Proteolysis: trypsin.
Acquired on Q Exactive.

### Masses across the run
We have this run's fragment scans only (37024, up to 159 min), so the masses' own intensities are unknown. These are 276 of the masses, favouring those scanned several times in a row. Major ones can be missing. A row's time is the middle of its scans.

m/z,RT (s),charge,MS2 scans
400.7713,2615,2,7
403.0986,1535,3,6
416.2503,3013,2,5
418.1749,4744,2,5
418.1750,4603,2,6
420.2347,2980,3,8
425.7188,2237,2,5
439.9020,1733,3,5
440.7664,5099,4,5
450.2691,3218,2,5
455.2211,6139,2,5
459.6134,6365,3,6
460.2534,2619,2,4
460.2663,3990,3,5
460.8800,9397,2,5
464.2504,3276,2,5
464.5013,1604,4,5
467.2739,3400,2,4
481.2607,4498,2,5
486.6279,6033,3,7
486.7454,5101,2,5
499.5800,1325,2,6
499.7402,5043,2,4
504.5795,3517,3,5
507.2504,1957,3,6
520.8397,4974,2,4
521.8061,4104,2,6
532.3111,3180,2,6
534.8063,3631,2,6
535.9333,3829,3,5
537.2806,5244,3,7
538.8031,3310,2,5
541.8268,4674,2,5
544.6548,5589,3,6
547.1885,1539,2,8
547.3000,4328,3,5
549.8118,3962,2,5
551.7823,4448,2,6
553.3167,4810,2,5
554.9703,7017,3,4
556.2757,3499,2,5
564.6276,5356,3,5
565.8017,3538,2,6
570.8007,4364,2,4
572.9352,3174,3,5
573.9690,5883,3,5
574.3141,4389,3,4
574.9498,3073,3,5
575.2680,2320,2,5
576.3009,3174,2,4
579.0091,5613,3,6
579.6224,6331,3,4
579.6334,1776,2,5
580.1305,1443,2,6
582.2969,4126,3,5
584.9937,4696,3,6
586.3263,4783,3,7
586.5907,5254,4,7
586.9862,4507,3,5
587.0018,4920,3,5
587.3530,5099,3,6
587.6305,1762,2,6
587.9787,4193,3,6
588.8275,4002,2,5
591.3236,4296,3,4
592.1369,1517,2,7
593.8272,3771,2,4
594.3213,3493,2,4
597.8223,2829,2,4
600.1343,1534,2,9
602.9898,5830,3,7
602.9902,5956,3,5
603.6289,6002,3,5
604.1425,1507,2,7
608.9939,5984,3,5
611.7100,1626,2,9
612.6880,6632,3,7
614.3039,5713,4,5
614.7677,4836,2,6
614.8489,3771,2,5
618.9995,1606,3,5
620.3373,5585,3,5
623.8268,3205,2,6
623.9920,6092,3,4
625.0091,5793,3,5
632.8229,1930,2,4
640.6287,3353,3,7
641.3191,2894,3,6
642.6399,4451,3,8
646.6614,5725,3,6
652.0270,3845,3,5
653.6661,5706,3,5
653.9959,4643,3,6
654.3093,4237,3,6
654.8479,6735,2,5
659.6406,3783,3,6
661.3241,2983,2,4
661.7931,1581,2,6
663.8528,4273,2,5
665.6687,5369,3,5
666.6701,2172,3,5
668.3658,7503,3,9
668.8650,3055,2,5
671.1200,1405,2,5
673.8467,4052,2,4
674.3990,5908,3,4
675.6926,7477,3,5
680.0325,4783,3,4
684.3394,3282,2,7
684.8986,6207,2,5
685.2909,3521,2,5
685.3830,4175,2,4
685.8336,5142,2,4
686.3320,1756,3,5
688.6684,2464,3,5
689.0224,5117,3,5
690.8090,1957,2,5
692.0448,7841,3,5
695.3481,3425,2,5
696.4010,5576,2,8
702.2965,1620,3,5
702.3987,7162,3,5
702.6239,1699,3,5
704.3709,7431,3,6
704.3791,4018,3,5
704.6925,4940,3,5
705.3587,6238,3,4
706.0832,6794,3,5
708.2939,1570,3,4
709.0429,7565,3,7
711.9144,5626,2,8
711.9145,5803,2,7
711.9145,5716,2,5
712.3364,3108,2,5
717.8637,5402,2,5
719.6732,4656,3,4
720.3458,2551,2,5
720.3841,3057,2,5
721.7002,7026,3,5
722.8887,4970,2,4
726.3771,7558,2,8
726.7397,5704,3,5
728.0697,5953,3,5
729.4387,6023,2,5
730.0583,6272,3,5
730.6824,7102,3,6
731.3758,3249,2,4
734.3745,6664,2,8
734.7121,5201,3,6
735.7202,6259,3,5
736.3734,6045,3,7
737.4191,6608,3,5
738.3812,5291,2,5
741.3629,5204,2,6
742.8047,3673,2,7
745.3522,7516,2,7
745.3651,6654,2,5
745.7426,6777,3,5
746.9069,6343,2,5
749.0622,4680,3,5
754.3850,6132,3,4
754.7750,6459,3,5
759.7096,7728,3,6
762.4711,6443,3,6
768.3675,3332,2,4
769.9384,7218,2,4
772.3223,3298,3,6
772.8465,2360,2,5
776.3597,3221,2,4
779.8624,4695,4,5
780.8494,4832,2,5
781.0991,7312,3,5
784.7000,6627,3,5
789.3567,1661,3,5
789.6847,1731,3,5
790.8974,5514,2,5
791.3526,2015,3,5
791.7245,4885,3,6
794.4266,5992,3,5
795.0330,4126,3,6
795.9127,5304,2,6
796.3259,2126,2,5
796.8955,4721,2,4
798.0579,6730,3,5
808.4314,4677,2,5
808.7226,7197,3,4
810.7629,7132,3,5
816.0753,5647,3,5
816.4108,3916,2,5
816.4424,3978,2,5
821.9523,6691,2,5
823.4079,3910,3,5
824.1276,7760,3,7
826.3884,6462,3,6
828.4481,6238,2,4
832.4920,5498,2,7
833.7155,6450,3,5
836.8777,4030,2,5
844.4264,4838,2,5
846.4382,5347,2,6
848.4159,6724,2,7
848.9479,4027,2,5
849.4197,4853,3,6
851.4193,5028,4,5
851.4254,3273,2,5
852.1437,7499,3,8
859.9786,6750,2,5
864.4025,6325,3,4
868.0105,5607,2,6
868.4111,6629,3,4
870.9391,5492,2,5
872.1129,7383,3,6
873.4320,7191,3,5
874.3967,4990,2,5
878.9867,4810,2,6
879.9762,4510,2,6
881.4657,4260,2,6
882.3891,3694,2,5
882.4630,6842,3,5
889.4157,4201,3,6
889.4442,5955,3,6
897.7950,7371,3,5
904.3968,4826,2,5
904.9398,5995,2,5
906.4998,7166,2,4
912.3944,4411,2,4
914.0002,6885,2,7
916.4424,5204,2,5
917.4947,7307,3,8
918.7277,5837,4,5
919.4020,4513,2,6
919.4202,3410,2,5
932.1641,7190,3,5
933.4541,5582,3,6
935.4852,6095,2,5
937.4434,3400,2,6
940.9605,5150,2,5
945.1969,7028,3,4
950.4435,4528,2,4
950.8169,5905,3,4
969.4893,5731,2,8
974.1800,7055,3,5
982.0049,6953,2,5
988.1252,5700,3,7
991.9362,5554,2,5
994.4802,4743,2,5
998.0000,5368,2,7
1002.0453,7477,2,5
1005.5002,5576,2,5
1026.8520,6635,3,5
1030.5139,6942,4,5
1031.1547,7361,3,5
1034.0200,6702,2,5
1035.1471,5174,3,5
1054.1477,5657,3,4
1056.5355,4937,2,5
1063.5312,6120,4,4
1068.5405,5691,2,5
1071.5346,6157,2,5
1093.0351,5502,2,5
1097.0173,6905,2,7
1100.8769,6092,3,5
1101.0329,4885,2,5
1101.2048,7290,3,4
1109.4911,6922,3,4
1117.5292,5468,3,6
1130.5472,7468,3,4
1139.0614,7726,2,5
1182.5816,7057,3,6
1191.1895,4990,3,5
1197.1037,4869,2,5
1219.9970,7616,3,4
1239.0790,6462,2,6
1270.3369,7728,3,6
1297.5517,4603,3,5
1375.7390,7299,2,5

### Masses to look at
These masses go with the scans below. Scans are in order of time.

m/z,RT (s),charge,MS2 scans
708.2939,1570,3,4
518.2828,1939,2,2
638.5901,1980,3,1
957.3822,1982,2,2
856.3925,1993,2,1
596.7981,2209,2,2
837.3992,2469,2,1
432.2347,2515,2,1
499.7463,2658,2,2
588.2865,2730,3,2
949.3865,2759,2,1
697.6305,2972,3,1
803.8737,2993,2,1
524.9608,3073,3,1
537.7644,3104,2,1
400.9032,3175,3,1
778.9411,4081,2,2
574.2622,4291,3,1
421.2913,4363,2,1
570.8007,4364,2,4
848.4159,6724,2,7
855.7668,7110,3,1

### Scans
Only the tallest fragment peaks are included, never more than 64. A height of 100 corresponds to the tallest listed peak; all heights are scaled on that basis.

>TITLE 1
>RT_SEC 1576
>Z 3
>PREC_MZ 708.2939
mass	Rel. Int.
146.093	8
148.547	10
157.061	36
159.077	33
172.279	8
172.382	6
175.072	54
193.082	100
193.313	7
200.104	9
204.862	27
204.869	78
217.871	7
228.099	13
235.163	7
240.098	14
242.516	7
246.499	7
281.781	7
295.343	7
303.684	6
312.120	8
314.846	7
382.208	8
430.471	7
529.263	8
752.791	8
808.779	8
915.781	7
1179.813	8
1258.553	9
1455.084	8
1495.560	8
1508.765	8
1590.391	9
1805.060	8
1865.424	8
Peptide: KAAEEM[Oxidation]M[Oxidation]NDAHDEVQQASS
Posterior probability: 0.60
Other candidates: none of these (confidence 0.40)
Assignments: 193.082 y2, 175.072 y2-H2O, 752.791 b13++, 529.263 b5, 382.208 b4-H2O

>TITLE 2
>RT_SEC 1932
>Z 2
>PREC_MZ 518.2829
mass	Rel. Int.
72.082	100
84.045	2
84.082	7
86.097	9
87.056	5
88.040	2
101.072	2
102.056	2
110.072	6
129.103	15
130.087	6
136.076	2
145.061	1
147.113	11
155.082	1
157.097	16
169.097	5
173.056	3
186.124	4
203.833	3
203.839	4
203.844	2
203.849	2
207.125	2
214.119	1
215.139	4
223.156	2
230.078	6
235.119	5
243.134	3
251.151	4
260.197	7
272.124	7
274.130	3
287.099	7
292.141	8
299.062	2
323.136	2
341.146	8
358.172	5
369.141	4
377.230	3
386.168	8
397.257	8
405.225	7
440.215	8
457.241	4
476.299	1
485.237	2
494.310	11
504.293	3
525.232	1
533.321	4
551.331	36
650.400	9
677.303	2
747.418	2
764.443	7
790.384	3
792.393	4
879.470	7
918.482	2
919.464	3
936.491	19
Peptide: VGDNVGPHLK
Posterior probability: 0.99
Assignments: 72.082 imm(V), 551.331 y5, 936.491 y9, 157.097 b2, 129.103 a2, 147.113 y1, 494.310 y4, 650.400 y6, 86.097 imm(L/I), 397.257 y3, 292.141 internal GPH, 386.168 b4, 764.443 y7, 260.197 y2, 272.124 b3, 287.099 internal GDN, 84.082 imm(K-NH3), 879.470 y8, 405.225 internal GPHL, 130.087 y1-NH3, 230.078 internal DN, 110.072 imm(H), 87.056 imm(N), 358.172 a4, 235.119 internal PH, 369.141 b4-NH3, 251.151 internal HL, 186.124 internal NV-CO, 457.241 a5, 919.464 y9-NH3, 173.056 internal GD, 88.040 imm(D), 485.237 b5, 918.482 y9-H2O, 207.125 internal PH-CO, 223.156 internal HL-CO, 747.418 y7-NH3, 145.061 internal GD-CO, 214.119 internal NV, 155.082 internal GP, 525.232 b6-NH3, 476.299 y4-H2O

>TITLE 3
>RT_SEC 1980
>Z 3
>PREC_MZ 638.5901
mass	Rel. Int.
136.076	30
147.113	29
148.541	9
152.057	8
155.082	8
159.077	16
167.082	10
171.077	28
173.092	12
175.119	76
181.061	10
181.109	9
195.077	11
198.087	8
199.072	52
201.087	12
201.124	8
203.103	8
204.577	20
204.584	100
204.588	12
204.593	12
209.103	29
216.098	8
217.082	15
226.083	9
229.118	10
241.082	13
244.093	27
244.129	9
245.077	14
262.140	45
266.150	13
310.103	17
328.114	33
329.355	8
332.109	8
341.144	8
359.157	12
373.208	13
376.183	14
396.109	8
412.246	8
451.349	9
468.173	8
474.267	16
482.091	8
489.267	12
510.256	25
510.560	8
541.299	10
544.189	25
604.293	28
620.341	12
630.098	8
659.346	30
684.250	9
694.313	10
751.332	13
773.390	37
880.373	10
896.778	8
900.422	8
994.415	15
Peptide: ESEDTASAENEM[Oxidation]DLNDK
Posterior probability: 0.99
Assignments: 199.072 b2-H2O, 262.140 y2, 328.114 b3-H2O, 147.113 y1, 604.293 y5, 544.189 b5-H2O, 994.415 y8, 217.082 b2, 376.183 y3, 751.332 y6, 489.267 y4, 359.157 y3-NH3, 880.373 y7, 244.129 y2-H2O, 332.109 internal SED

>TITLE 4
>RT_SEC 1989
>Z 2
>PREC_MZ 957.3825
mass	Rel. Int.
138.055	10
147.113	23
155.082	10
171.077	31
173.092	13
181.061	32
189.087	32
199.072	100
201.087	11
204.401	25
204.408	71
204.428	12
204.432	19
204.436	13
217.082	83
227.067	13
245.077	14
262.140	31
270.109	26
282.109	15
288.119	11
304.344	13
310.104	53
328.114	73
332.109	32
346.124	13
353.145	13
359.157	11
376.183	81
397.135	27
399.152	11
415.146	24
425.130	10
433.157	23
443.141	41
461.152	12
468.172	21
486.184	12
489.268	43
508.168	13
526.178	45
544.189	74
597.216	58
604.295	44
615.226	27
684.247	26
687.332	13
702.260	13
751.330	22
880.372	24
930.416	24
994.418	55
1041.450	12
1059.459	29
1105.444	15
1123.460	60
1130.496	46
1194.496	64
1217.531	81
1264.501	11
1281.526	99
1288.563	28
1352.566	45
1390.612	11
The same neutral mass as scan 3, in a different charge state and at about the same time. Recurring here: scan 3's y1, y2, y3, y4, y5, y6, y7 and y8.
Peptide: ESEDTASAENEM[Oxidation]DLNDK
Posterior probability: 0.99
Assignments: 199.072 b2-H2O, 1281.526 y11, 217.082 b2, 1217.531 y11-CH4SO, 376.183 y3, 544.189 b5-H2O, 328.114 b3-H2O, 1194.496 y10, 1123.460 y9, 994.418 y8, 1130.496 y10-CH4SO, 1352.566 y12, 604.295 y5, 489.268 y4, 443.141 b4-H2O, 332.109 internal SED, 189.087 a2, 262.140 y2, 1059.459 y9-CH4SO, 1288.563 y12-CH4SO, 615.226 b6-H2O, 270.109 internal DTA-H2O, 930.416 y8-CH4SO, 880.372 y7, 147.113 y1, 433.157 a4, 751.330 y6, 1105.444 y9-H2O, 245.077 internal ED, 687.332 y6-CH4SO, 227.067 internal ED-H2O, 702.260 b7-H2O, 173.092 internal TA, 346.124 b3, 461.152 b4, 201.087 internal AE, 359.157 y3-NH3, 288.119 internal DTA, 1264.501 y11-NH3, 155.082 internal TA-H2O

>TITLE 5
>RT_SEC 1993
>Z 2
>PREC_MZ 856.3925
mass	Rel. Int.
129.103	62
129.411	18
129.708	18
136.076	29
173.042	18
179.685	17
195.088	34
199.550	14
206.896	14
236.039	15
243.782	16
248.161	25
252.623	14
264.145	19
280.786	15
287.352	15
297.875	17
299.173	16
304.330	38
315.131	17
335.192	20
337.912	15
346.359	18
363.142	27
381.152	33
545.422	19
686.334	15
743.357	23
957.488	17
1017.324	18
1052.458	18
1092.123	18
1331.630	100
Peptide: NEHGSETTITSGYSTK
Posterior probability: 0.90
Assignments: 1331.630 y13, 129.103 y1-H2O, 381.152 b3, 136.076 imm(Y), 363.142 b3-H2O, 248.161 y2, 743.357 y7, 335.192 y3, 1052.458 b10-H2O, 957.488 y9

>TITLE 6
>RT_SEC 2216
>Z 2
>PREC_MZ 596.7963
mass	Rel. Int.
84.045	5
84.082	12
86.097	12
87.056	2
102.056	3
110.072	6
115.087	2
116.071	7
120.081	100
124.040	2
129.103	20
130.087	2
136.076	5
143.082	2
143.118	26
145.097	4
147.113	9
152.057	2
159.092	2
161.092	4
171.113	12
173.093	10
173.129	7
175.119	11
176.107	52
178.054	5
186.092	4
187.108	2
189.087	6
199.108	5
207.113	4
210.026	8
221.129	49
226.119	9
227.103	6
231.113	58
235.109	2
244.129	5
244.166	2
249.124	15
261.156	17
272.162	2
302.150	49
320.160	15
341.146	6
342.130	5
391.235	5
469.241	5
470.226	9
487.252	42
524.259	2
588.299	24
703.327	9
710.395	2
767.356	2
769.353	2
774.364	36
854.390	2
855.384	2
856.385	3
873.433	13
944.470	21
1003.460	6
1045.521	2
Peptide: FTAVADTPENK
Posterior probability: 0.99
Assignments: 120.081 imm(F), 231.113 b2-H2O, 221.129 a2, 302.150 b3-H2O, 487.252 y4, 774.364 y7, 143.118 internal AV-CO, 588.299 y5, 944.470 y9, 129.103 y1-H2O, 261.156 y2, 249.124 b2, 320.160 b3, 873.433 y8, 84.082 imm(K-NH3), 171.113 internal AV, 173.093 internal TA, 147.113 y1, 470.226 y4-NH3, 703.327 y6, 227.103 internal PE, 341.146 internal PEN, 469.241 y4-H2O, 199.108 internal TP, 84.045 imm(E-H2O), 244.129 y2-NH3, 145.097 internal TA-CO, 102.056 imm(E), 272.162 internal TAV, 130.087 y1-NH3, 1045.521 y10, 87.056 imm(N)

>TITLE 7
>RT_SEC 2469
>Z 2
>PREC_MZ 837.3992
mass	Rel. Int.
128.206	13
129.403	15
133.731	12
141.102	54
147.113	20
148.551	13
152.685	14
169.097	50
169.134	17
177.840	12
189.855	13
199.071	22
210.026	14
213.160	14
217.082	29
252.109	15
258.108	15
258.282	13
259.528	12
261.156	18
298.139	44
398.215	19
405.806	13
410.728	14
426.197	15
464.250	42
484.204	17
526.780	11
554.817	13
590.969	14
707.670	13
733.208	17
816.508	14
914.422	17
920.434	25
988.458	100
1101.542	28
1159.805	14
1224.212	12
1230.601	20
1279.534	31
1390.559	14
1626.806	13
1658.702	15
Peptide: ESVEGAIGGNAYQHNK
Posterior probability: 0.90
Assignments: 988.458 y9, 298.139 b3-H2O, 217.082 b2, 1101.542 y10, 199.071 b2-H2O, 147.113 y1, 398.215 y3, 261.156 y2, 914.422 b10, 484.204 b5-H2O, 258.108 internal EGA

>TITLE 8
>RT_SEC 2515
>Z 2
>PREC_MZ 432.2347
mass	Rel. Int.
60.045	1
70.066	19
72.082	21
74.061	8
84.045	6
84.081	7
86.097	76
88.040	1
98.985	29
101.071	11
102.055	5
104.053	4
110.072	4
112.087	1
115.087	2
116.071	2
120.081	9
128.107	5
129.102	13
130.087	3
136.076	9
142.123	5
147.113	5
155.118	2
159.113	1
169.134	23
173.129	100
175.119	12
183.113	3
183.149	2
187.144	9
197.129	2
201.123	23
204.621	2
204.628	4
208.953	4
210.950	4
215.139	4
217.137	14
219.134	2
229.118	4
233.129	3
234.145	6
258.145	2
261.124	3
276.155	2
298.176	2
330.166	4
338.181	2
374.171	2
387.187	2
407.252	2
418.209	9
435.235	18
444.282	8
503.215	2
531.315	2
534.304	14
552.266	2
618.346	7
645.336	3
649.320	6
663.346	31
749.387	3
Peptide: TVEVPYR
Posterior probability: 0.98
Assignments: 173.129 a2, 663.346 y5, 201.123 b2, 169.134 internal VP-CO, 72.082 imm(V), 70.066 imm(P), 435.235 y3, 534.304 y4, 175.119 y1, 418.209 y3-NH3, 136.076 imm(Y), 74.061 a1, 84.045 imm(E-H2O), 102.055 imm(E), 229.118 internal VE, 330.166 b3, 645.336 y5-H2O, 233.129 internal PY-CO, 183.113 b2-H2O, 261.124 internal PY, 197.129 internal VP, 338.181 y2, 112.087 imm(R-NH3)

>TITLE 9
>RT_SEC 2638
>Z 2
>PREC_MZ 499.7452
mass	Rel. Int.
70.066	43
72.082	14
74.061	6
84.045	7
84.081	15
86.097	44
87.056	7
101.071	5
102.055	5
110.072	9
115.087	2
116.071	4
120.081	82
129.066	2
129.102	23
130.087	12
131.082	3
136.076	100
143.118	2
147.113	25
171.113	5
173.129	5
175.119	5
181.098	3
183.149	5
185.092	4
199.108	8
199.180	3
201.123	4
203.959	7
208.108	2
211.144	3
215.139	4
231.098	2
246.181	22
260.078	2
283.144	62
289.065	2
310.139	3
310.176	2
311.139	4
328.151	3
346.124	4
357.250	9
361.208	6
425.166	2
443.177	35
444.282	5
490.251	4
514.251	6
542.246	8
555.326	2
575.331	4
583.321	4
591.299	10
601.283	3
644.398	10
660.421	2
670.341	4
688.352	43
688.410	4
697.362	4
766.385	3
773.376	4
Peptide: FYPTEDVK
Posterior probability: 0.99
Assignments: 136.076 imm(Y), 120.081 imm(F), 283.144 a2, 688.352 y6, 70.066 imm(P), 443.177 internal PTED, 147.113 y1, 129.102 y1-H2O, 246.181 y2, 84.081 imm(K-NH3), 72.082 imm(V), 130.087 y1-NH3, 591.299 y5, 542.246 internal PTEDV, 199.108 internal PT, 84.045 imm(E-H2O), 361.208 y3, 74.061 imm(T), 171.113 internal PT-CO, 102.055 imm(E), 490.251 y4, 311.139 b2, 346.124 internal TED, 670.341 y6-H2O, 310.139 internal PTE-H2O, 328.151 internal PTE, 181.098 internal PT-H2O, 231.098 internal TE

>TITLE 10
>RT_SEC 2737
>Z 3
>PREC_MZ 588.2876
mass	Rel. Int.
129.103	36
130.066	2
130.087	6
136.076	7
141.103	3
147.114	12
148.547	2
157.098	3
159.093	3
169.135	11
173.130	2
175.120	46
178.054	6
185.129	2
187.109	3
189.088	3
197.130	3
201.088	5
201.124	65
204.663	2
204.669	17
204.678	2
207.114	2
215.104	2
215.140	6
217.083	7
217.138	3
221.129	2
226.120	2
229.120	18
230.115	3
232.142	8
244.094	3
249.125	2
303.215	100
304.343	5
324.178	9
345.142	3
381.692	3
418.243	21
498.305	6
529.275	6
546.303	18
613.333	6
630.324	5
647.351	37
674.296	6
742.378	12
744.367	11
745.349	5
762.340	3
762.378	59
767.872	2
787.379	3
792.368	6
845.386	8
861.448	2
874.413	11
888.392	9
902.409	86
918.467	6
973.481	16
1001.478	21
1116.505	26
Peptide: DLIRDECGVDTQDKR
Posterior probability: 0.99
Assignments: 303.215 y2, 902.409 b8, 201.124 a2, 762.378 y6, 175.120 y1, 647.351 y5, 129.103 internal GV-CO, 1116.505 b10, 1001.478 b9, 418.243 y3, 229.120 b2, 546.303 y4, 973.481 a9, 742.378 b6, 874.413 a8, 744.367 y6-H2O, 324.178 y5++, 845.386 b7, 217.083 internal DT, 613.333 b5, 918.467 y8, 498.305 b4, 529.275 y4-NH3, 630.324 y5-NH3, 745.349 y6-NH3, 187.109 internal VD-CO, 345.142 internal DTQ, 189.088 internal DT-CO, 157.098 internal GV, 230.115 internal TQ, 381.692 y6++, 244.094 internal QD, 215.104 internal VD, 861.448 y7, 767.872 y13++

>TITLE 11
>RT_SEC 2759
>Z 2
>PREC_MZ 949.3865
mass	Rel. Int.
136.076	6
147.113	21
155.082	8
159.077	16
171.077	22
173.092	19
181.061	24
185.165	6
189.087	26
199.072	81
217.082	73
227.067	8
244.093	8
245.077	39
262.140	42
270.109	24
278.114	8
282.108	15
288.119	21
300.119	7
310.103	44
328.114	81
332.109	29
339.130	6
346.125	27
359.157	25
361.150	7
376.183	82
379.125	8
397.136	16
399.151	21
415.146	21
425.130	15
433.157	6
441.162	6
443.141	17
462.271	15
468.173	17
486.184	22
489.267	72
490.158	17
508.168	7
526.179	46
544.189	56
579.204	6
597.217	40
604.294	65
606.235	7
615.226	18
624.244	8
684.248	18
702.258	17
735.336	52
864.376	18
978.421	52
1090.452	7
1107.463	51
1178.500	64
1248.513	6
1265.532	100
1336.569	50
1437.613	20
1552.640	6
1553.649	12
Against scan 3, the neutral mass is about 15.99 Da lighter. Recurring here: scan 3's b2, y1, y2, y3, y4 and y5. Moved by the same mass: scan 3's y6 to 735.336, y7 to 864.376, y8 to 978.421.
Peptide: ESEDTASAENEMDLNDK
Posterior probability: 0.99
Assignments: 1265.532 y11, 376.183 y3, 328.114 b3-H2O, 199.072 b2-H2O, 217.082 b2, 489.267 y4, 604.294 y5, 1178.500 y10, 544.189 b5-H2O, 978.421 y8, 735.336 y6, 1107.463 y9, 1336.569 y12, 262.140 y2, 245.077 internal ED, 332.109 internal SED, 346.125 b3, 189.087 a2, 359.157 y3-NH3, 270.109 internal DTA-H2O, 288.119 internal DTA, 147.113 y1, 1437.613 y13, 173.092 internal TA, 615.226 b6-H2O, 864.376 y7, 702.258 b7-H2O, 490.158 internal NEMD, 443.141 b4-H2O, 159.077 internal AS, 227.067 internal ED-H2O, 244.093 internal EN, 155.082 internal TA-H2O, 1248.513 y11-NH3, 433.157 internal SEDT, 1552.640 y14

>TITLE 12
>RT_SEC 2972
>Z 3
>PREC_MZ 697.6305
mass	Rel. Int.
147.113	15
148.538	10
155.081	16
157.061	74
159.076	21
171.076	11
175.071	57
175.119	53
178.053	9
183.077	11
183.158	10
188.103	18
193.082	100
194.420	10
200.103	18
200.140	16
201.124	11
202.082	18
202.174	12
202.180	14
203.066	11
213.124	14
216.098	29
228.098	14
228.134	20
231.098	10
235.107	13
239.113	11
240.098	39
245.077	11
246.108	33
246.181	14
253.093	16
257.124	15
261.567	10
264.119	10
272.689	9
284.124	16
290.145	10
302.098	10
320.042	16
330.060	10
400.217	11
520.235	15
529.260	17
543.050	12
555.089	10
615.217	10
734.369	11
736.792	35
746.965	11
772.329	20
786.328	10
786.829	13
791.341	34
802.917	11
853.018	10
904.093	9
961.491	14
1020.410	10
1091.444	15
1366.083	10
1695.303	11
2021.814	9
Peptide: KAAEEMMNDAHDEVQQASS
Posterior probability: 0.99
Assignments: 193.082 y2, 175.071 y2-H2O, 736.792 b13++, 791.341 b7, 246.108 y3-H2O, 529.260 b5, 200.140 b2, 520.235 y5, 1091.444 b10, 786.829 b14++ iso1, 400.217 b4, 786.328 b14++, 264.119 y3, 1020.410 b9

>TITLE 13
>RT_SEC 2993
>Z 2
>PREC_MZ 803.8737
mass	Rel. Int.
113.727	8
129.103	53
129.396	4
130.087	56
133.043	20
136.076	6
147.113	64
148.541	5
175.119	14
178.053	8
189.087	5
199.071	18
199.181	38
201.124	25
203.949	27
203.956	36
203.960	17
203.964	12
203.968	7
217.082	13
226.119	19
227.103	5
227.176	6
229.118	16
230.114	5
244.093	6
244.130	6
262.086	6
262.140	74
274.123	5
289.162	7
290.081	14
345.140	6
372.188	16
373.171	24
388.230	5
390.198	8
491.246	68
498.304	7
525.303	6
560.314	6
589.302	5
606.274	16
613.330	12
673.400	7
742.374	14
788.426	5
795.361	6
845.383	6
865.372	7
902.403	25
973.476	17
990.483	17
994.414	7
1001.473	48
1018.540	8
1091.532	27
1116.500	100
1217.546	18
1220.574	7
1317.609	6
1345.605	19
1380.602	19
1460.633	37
Compared with scan 10, this peptide measures about 156.11 Da lighter. Recurring here: scan 10's b2, b4, b5, b6, b7, b8, b9 and b10. Moved by the same mass: scan 10's y2 to 147.113 (y1 here), y3 to 262.140 (y2 here), y4 to 390.198 (y3 here), y5 to 491.246 (y4 here), y6 to 606.274 (y5 here).
Peptide: DLIRDECGVDTQDK
Posterior probability: 0.99
Assignments: 1116.500 b10, 262.140 y2, 491.246 y4, 147.113 y1, 130.087 y1-NH3, 129.103 y1-H2O, 1001.473 b9, 199.181 internal LI-CO, 1460.633 b13, 902.403 b8, 201.124 a2, 373.171 y3-NH3, 1345.605 b12, 199.071 internal DT-H2O, 1217.546 b11, 973.476 a9, 229.118 b2, 372.188 y3-H2O, 606.274 y5, 742.374 b6, 290.081 internal ECG, 217.082 internal DT, 613.330 b5, 390.198 y3, 994.414 y9, 865.372 y8, 498.304 b4, 244.093 internal QD, 795.361 parent-NH3++, 845.383 b7, 1317.609 a12, 244.130 y2-H2O, 227.176 internal LI, 345.140 internal DTQ, 189.087 internal DT-CO, 230.114 internal TQ

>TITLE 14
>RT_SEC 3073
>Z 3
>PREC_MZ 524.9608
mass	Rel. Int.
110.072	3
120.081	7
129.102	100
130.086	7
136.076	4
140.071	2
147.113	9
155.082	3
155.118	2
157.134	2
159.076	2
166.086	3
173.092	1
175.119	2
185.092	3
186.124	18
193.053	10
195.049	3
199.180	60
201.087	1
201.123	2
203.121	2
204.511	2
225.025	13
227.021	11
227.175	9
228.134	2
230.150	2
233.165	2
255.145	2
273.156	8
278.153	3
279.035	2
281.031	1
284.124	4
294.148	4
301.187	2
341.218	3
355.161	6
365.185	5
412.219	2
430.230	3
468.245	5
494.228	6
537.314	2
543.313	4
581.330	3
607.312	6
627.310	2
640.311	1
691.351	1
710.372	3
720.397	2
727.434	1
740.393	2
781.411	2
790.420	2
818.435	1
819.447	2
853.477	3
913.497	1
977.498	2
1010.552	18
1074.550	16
Peptide: LISGKPGEAIIEAM[Oxidation]K
Posterior probability: 0.99
Assignments: 129.102 y1-H2O, 199.180 a2, 1010.552 y10-CH4SO, 1074.550 y10, 147.113 y1, 227.175 b2, 273.156 internal SGK, 130.086 y1-NH3, 355.161 internal PGEA, 607.312 y5, 494.228 y4, 365.185 y3, 468.245 internal PGEAI, 543.313 y5-CH4SO, 284.124 internal PGE, 294.148 y2, 581.330 internal PGEAII, 430.230 y4-CH4SO, 853.477 b9, 301.187 y3-CH4SO, 255.145 internal SGK-H2O, 720.397 y6, 230.150 y2-CH4SO, 977.498 y9, 412.219 internal KPGE, 913.497 y9-CH4SO, 727.434 y7-CH4SO

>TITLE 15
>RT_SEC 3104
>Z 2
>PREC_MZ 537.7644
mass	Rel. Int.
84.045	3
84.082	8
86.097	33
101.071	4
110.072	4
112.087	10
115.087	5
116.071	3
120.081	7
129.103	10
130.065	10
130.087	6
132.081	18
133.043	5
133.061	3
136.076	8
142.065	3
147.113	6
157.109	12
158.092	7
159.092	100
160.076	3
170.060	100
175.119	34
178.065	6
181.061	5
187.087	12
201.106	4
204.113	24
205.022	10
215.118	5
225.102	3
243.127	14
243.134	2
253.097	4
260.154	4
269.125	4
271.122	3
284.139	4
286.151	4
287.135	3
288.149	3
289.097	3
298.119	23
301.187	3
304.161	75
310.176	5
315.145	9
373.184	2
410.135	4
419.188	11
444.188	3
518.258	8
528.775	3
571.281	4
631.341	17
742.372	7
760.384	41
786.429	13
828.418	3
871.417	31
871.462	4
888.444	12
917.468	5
Peptide: WQELVDER
Posterior probability: 0.99
Assignments: 159.092 imm(W), 304.161 y2, 760.384 y6, 175.119 y1, 86.097 imm(L/I), 871.417 y7-NH3, 298.119 b2-NH3, 631.341 y5, 888.444 y7, 157.109 y1-H2O, 419.188 y3, 112.087 imm(R-NH3), 315.145 b2, 518.258 y4, 158.092 y1-NH3, 742.372 y6-H2O, 101.071 imm(Q), 286.151 y2-H2O, 84.045 imm(E-H2O), 444.188 b3, 287.135 y2-NH3, 243.134 internal EL

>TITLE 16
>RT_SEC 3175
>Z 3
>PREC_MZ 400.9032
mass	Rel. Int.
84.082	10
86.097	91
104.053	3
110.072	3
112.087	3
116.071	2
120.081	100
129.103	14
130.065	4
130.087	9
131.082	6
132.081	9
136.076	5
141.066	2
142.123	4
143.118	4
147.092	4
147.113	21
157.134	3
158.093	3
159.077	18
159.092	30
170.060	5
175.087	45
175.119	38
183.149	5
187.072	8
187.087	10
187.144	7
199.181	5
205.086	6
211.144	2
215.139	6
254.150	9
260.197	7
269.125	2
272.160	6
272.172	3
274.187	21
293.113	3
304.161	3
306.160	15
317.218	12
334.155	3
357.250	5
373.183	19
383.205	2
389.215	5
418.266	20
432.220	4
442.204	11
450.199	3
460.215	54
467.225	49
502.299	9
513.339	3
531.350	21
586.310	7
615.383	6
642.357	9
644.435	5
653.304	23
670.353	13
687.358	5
Peptide: RTDSPLLTGLK
Posterior probability: 0.99
Assignments: 86.097 imm(L/I), 460.215 b4, 147.113 y1, 531.350 y5, 418.266 y4, 373.183 b3, 129.103 y1-H2O, 670.353 b6, 317.218 y3, 442.204 b4-H2O, 84.082 imm(K-NH3), 254.150 internal LTG-H2O, 642.357 a6, 130.087 y1-NH3, 260.197 y2, 272.160 internal LTG, 644.435 y6, 432.220 a4, 513.339 y5-H2O, 112.087 imm(R-NH3)

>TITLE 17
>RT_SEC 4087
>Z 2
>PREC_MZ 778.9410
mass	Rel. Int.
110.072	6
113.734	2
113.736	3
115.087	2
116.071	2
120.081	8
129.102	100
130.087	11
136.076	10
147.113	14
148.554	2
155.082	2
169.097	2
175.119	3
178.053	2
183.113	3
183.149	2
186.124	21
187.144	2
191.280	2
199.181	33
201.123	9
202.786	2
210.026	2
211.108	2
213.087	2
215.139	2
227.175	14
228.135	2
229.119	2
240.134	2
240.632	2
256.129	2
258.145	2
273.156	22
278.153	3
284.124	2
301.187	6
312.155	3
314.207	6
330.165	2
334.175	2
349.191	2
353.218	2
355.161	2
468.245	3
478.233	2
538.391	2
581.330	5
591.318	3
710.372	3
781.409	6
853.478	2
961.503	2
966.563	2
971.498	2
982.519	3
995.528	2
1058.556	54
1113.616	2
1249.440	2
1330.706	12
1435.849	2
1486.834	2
Against scan 14, this peptide measures about 15.99 Da lighter. Shared peaks include that scan's b2, b9 and y1. Moved by the same mass: that scan's y2 to 278.153, y3 to 349.191, y4 to 478.233, y5 to 591.318, y9 to 961.503.
Peptide: LISGKPGEAIIEAMK
Posterior probability: 0.99
Assignments: 129.102 y1-H2O, 1058.556 y10, 199.181 a2, 273.156 internal SGK, 227.175 b2, 147.113 y1, 1330.706 y13, 130.087 y1-NH3, 314.207 b3, 581.330 internal PGEAII, 278.153 y2, 468.245 internal PGEAI, 591.318 y5, 284.124 internal PGE, 966.563 b10, 258.145 internal ISG, 478.233 y4, 961.503 y9, 353.218 b4-H2O, 355.161 internal PGEA, 853.478 b9, 349.191 y3, 240.134 internal ISG-H2O

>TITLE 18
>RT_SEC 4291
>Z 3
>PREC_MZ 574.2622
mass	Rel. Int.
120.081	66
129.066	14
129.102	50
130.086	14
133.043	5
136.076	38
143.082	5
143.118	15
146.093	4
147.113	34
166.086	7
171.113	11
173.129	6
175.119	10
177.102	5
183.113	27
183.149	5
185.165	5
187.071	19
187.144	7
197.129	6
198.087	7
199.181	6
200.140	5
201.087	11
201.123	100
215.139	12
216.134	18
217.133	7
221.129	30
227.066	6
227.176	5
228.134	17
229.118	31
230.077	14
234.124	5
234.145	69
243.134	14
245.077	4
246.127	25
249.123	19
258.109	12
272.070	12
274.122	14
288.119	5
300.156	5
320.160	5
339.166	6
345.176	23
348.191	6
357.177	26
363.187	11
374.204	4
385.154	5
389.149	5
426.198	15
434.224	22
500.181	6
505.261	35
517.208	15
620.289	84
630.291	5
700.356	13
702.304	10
Peptide: not identified

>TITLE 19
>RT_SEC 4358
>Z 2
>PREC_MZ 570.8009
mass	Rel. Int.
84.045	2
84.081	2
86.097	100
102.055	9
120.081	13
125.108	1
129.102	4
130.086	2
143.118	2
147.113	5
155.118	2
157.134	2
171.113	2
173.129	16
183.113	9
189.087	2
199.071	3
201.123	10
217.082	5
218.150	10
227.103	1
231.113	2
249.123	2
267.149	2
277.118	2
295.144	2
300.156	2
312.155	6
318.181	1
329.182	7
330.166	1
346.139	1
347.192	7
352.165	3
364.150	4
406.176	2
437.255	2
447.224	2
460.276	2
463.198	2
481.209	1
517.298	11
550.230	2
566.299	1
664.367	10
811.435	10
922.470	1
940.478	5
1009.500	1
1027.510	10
Peptide: ISEFFGIEAK
Posterior probability: 0.99
Assignments: 86.097 imm(L/I), 173.129 a2, 120.081 imm(F), 517.298 y5, 201.123 b2, 1027.510 y9, 664.367 y6, 811.435 y7, 218.150 y2, 183.113 b2-H2O, 102.055 imm(E), 329.182 y3-H2O, 347.192 y3, 312.155 b3-H2O, 217.082 internal SE, 940.478 y8, 147.113 y1, 364.150 internal SEF, 129.102 y1-H2O, 352.165 internal FFG, 199.071 internal SE-H2O, 171.113 internal GI, 189.087 internal SE-CO, 249.123 internal EF-CO, 447.224 internal FGIE, 460.276 y4, 130.086 y1-NH3, 267.149 internal FF-CO, 84.045 imm(E-H2O), 84.081 imm(K-NH3), 277.118 internal EF, 295.144 internal FF, 300.156 internal GIE, 143.118 internal GI-CO, 922.470 y8-H2O, 318.181 internal FGI, 1009.500 y9-H2O, 481.209 internal EFFG, 330.166 b3, 346.139 internal SEF-H2O

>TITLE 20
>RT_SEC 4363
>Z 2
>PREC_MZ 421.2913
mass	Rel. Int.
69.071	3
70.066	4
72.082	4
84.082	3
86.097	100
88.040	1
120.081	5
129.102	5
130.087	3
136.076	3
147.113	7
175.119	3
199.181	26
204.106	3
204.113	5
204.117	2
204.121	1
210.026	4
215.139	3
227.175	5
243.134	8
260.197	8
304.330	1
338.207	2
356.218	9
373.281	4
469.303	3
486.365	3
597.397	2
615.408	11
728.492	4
Peptide: IIEILLK
Posterior probability: 0.90
Other candidates: LIELILK (confidence 0.05)
Assignments, taking the likeliest candidate: 86.097 imm(L/I), 199.181 a2, 615.408 y5, 356.218 b3, 243.134 internal IE, 260.197 y2, 147.113 y1, 129.102 y1-H2O, 227.175 b2, 728.492 y6, 373.281 y3, 469.303 b4, 486.365 y4, 84.082 imm(K-NH3), 215.139 internal IE-CO, 130.087 y1-NH3, 338.207 b3-H2O, 597.397 y5-H2O

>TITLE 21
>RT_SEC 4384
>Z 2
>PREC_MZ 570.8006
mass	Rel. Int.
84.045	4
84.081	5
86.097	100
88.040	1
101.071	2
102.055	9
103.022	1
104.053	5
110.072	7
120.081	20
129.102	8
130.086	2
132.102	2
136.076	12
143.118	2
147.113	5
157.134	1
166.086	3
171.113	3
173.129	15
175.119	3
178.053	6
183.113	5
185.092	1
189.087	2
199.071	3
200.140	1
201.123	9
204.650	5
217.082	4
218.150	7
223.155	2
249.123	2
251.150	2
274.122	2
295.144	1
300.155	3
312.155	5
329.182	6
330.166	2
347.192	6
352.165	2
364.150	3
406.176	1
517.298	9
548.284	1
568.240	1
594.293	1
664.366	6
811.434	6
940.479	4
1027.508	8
The same precursor as scan 19 and at about the same time. Recurring here: scan 19's y1, y2, y3, y5, y6, y7, y8 and y9.
Peptide: ISEFFGIEAK
Posterior probability: 0.99
Assignments: 86.097 imm(L/I), 120.081 imm(F), 173.129 a2, 201.123 b2, 102.055 imm(E), 517.298 y5, 129.102 y1-H2O, 1027.508 y9, 218.150 y2, 811.434 y7, 347.192 y3, 329.182 y3-H2O, 664.366 y6, 183.113 b2-H2O, 312.155 b3-H2O, 147.113 y1, 84.081 imm(K-NH3), 217.082 internal SE, 940.479 y8, 84.045 imm(E-H2O), 171.113 internal GI, 364.150 internal SEF, 300.155 internal GIE, 199.071 internal SE-H2O, 189.087 internal SE-CO, 143.118 internal GI-CO, 352.165 internal FFG, 130.086 y1-NH3, 330.166 b3, 200.140 y2-H2O, 295.144 internal FF

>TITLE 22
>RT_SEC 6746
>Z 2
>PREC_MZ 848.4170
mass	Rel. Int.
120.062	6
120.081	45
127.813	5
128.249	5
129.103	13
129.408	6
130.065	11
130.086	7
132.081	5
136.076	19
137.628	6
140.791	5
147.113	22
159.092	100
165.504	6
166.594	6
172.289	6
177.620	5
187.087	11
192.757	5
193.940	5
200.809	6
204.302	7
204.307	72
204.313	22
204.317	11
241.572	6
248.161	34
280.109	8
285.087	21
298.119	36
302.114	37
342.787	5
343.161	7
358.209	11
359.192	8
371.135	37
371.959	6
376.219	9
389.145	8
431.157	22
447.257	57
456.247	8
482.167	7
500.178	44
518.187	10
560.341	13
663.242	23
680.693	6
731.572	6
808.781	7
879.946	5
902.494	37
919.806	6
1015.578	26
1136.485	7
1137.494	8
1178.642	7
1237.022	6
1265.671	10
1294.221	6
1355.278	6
Peptide: [Acetyl]-SWDSYIDNLIAQTK
Posterior probability: 0.99
Assignments: 159.092 imm(W), 447.257 y4, 500.178 b4-H2O, 902.494 y8, 371.135 internal WDS-H2O, 302.114 internal WD, 298.119 b2-H2O, 248.161 y2, 1015.578 y9, 663.242 b5-H2O, 431.157 b3, 147.113 y1, 136.076 imm(Y), 129.103 y1-H2O, 560.341 y5, 358.209 y3-H2O, 1265.671 y11, 518.187 b4, 376.219 y3, 359.192 y3-NH3, 456.247 internal IDNL, 389.145 internal WDS, 1137.494 b9 iso1, 343.161 internal IDN, 1178.642 y10, 130.086 y1-NH3, 1136.485 b9

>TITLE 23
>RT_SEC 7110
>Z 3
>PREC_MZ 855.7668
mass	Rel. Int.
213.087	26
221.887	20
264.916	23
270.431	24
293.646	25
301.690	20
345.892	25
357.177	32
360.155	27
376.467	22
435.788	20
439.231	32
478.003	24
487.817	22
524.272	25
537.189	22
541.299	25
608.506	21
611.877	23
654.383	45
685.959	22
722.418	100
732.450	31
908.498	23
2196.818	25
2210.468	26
Peptide: QDLIAIPDFAAGAMENWGLITYR
Posterior probability: 0.90
Assignments: 722.418 y6, 654.383 b6, 439.231 y3, 357.177 b3, 360.155 internal PDF, 541.299 b5, 524.272 b5-NH3, 908.498 y7

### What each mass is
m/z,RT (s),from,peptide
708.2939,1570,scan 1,KAAEEM[Oxidation]M[Oxidation]NDAHDEVQQASS (uncertain)
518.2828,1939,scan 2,VGDNVGPHLK
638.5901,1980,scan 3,ESEDTASAENEM[Oxidation]DLNDK
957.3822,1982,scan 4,ESEDTASAENEM[Oxidation]DLNDK
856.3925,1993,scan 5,NEHGSETTITSGYSTK
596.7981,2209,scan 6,FTAVADTPENK
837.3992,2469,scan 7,ESVEGAIGGNAYQHNK
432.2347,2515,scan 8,TVEVPYR
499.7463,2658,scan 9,FYPTEDVK
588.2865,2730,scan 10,DLIRDECGVDTQDKR
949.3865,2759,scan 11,ESEDTASAENEMDLNDK
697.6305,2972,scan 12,KAAEEMMNDAHDEVQQASS
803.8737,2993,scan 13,DLIRDECGVDTQDK
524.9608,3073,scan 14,LISGKPGEAIIEAM[Oxidation]K
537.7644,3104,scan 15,WQELVDER
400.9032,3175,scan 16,RTDSPLLTGLK
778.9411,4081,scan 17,LISGKPGEAIIEAMK
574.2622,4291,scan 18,unknown
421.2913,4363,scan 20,IIEILLK
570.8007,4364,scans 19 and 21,ISEFFGIEAK
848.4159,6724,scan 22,[Acetyl]-SWDSYIDNLIAQTK
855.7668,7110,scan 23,QDLIAIPDFAAGAMENWGLITYR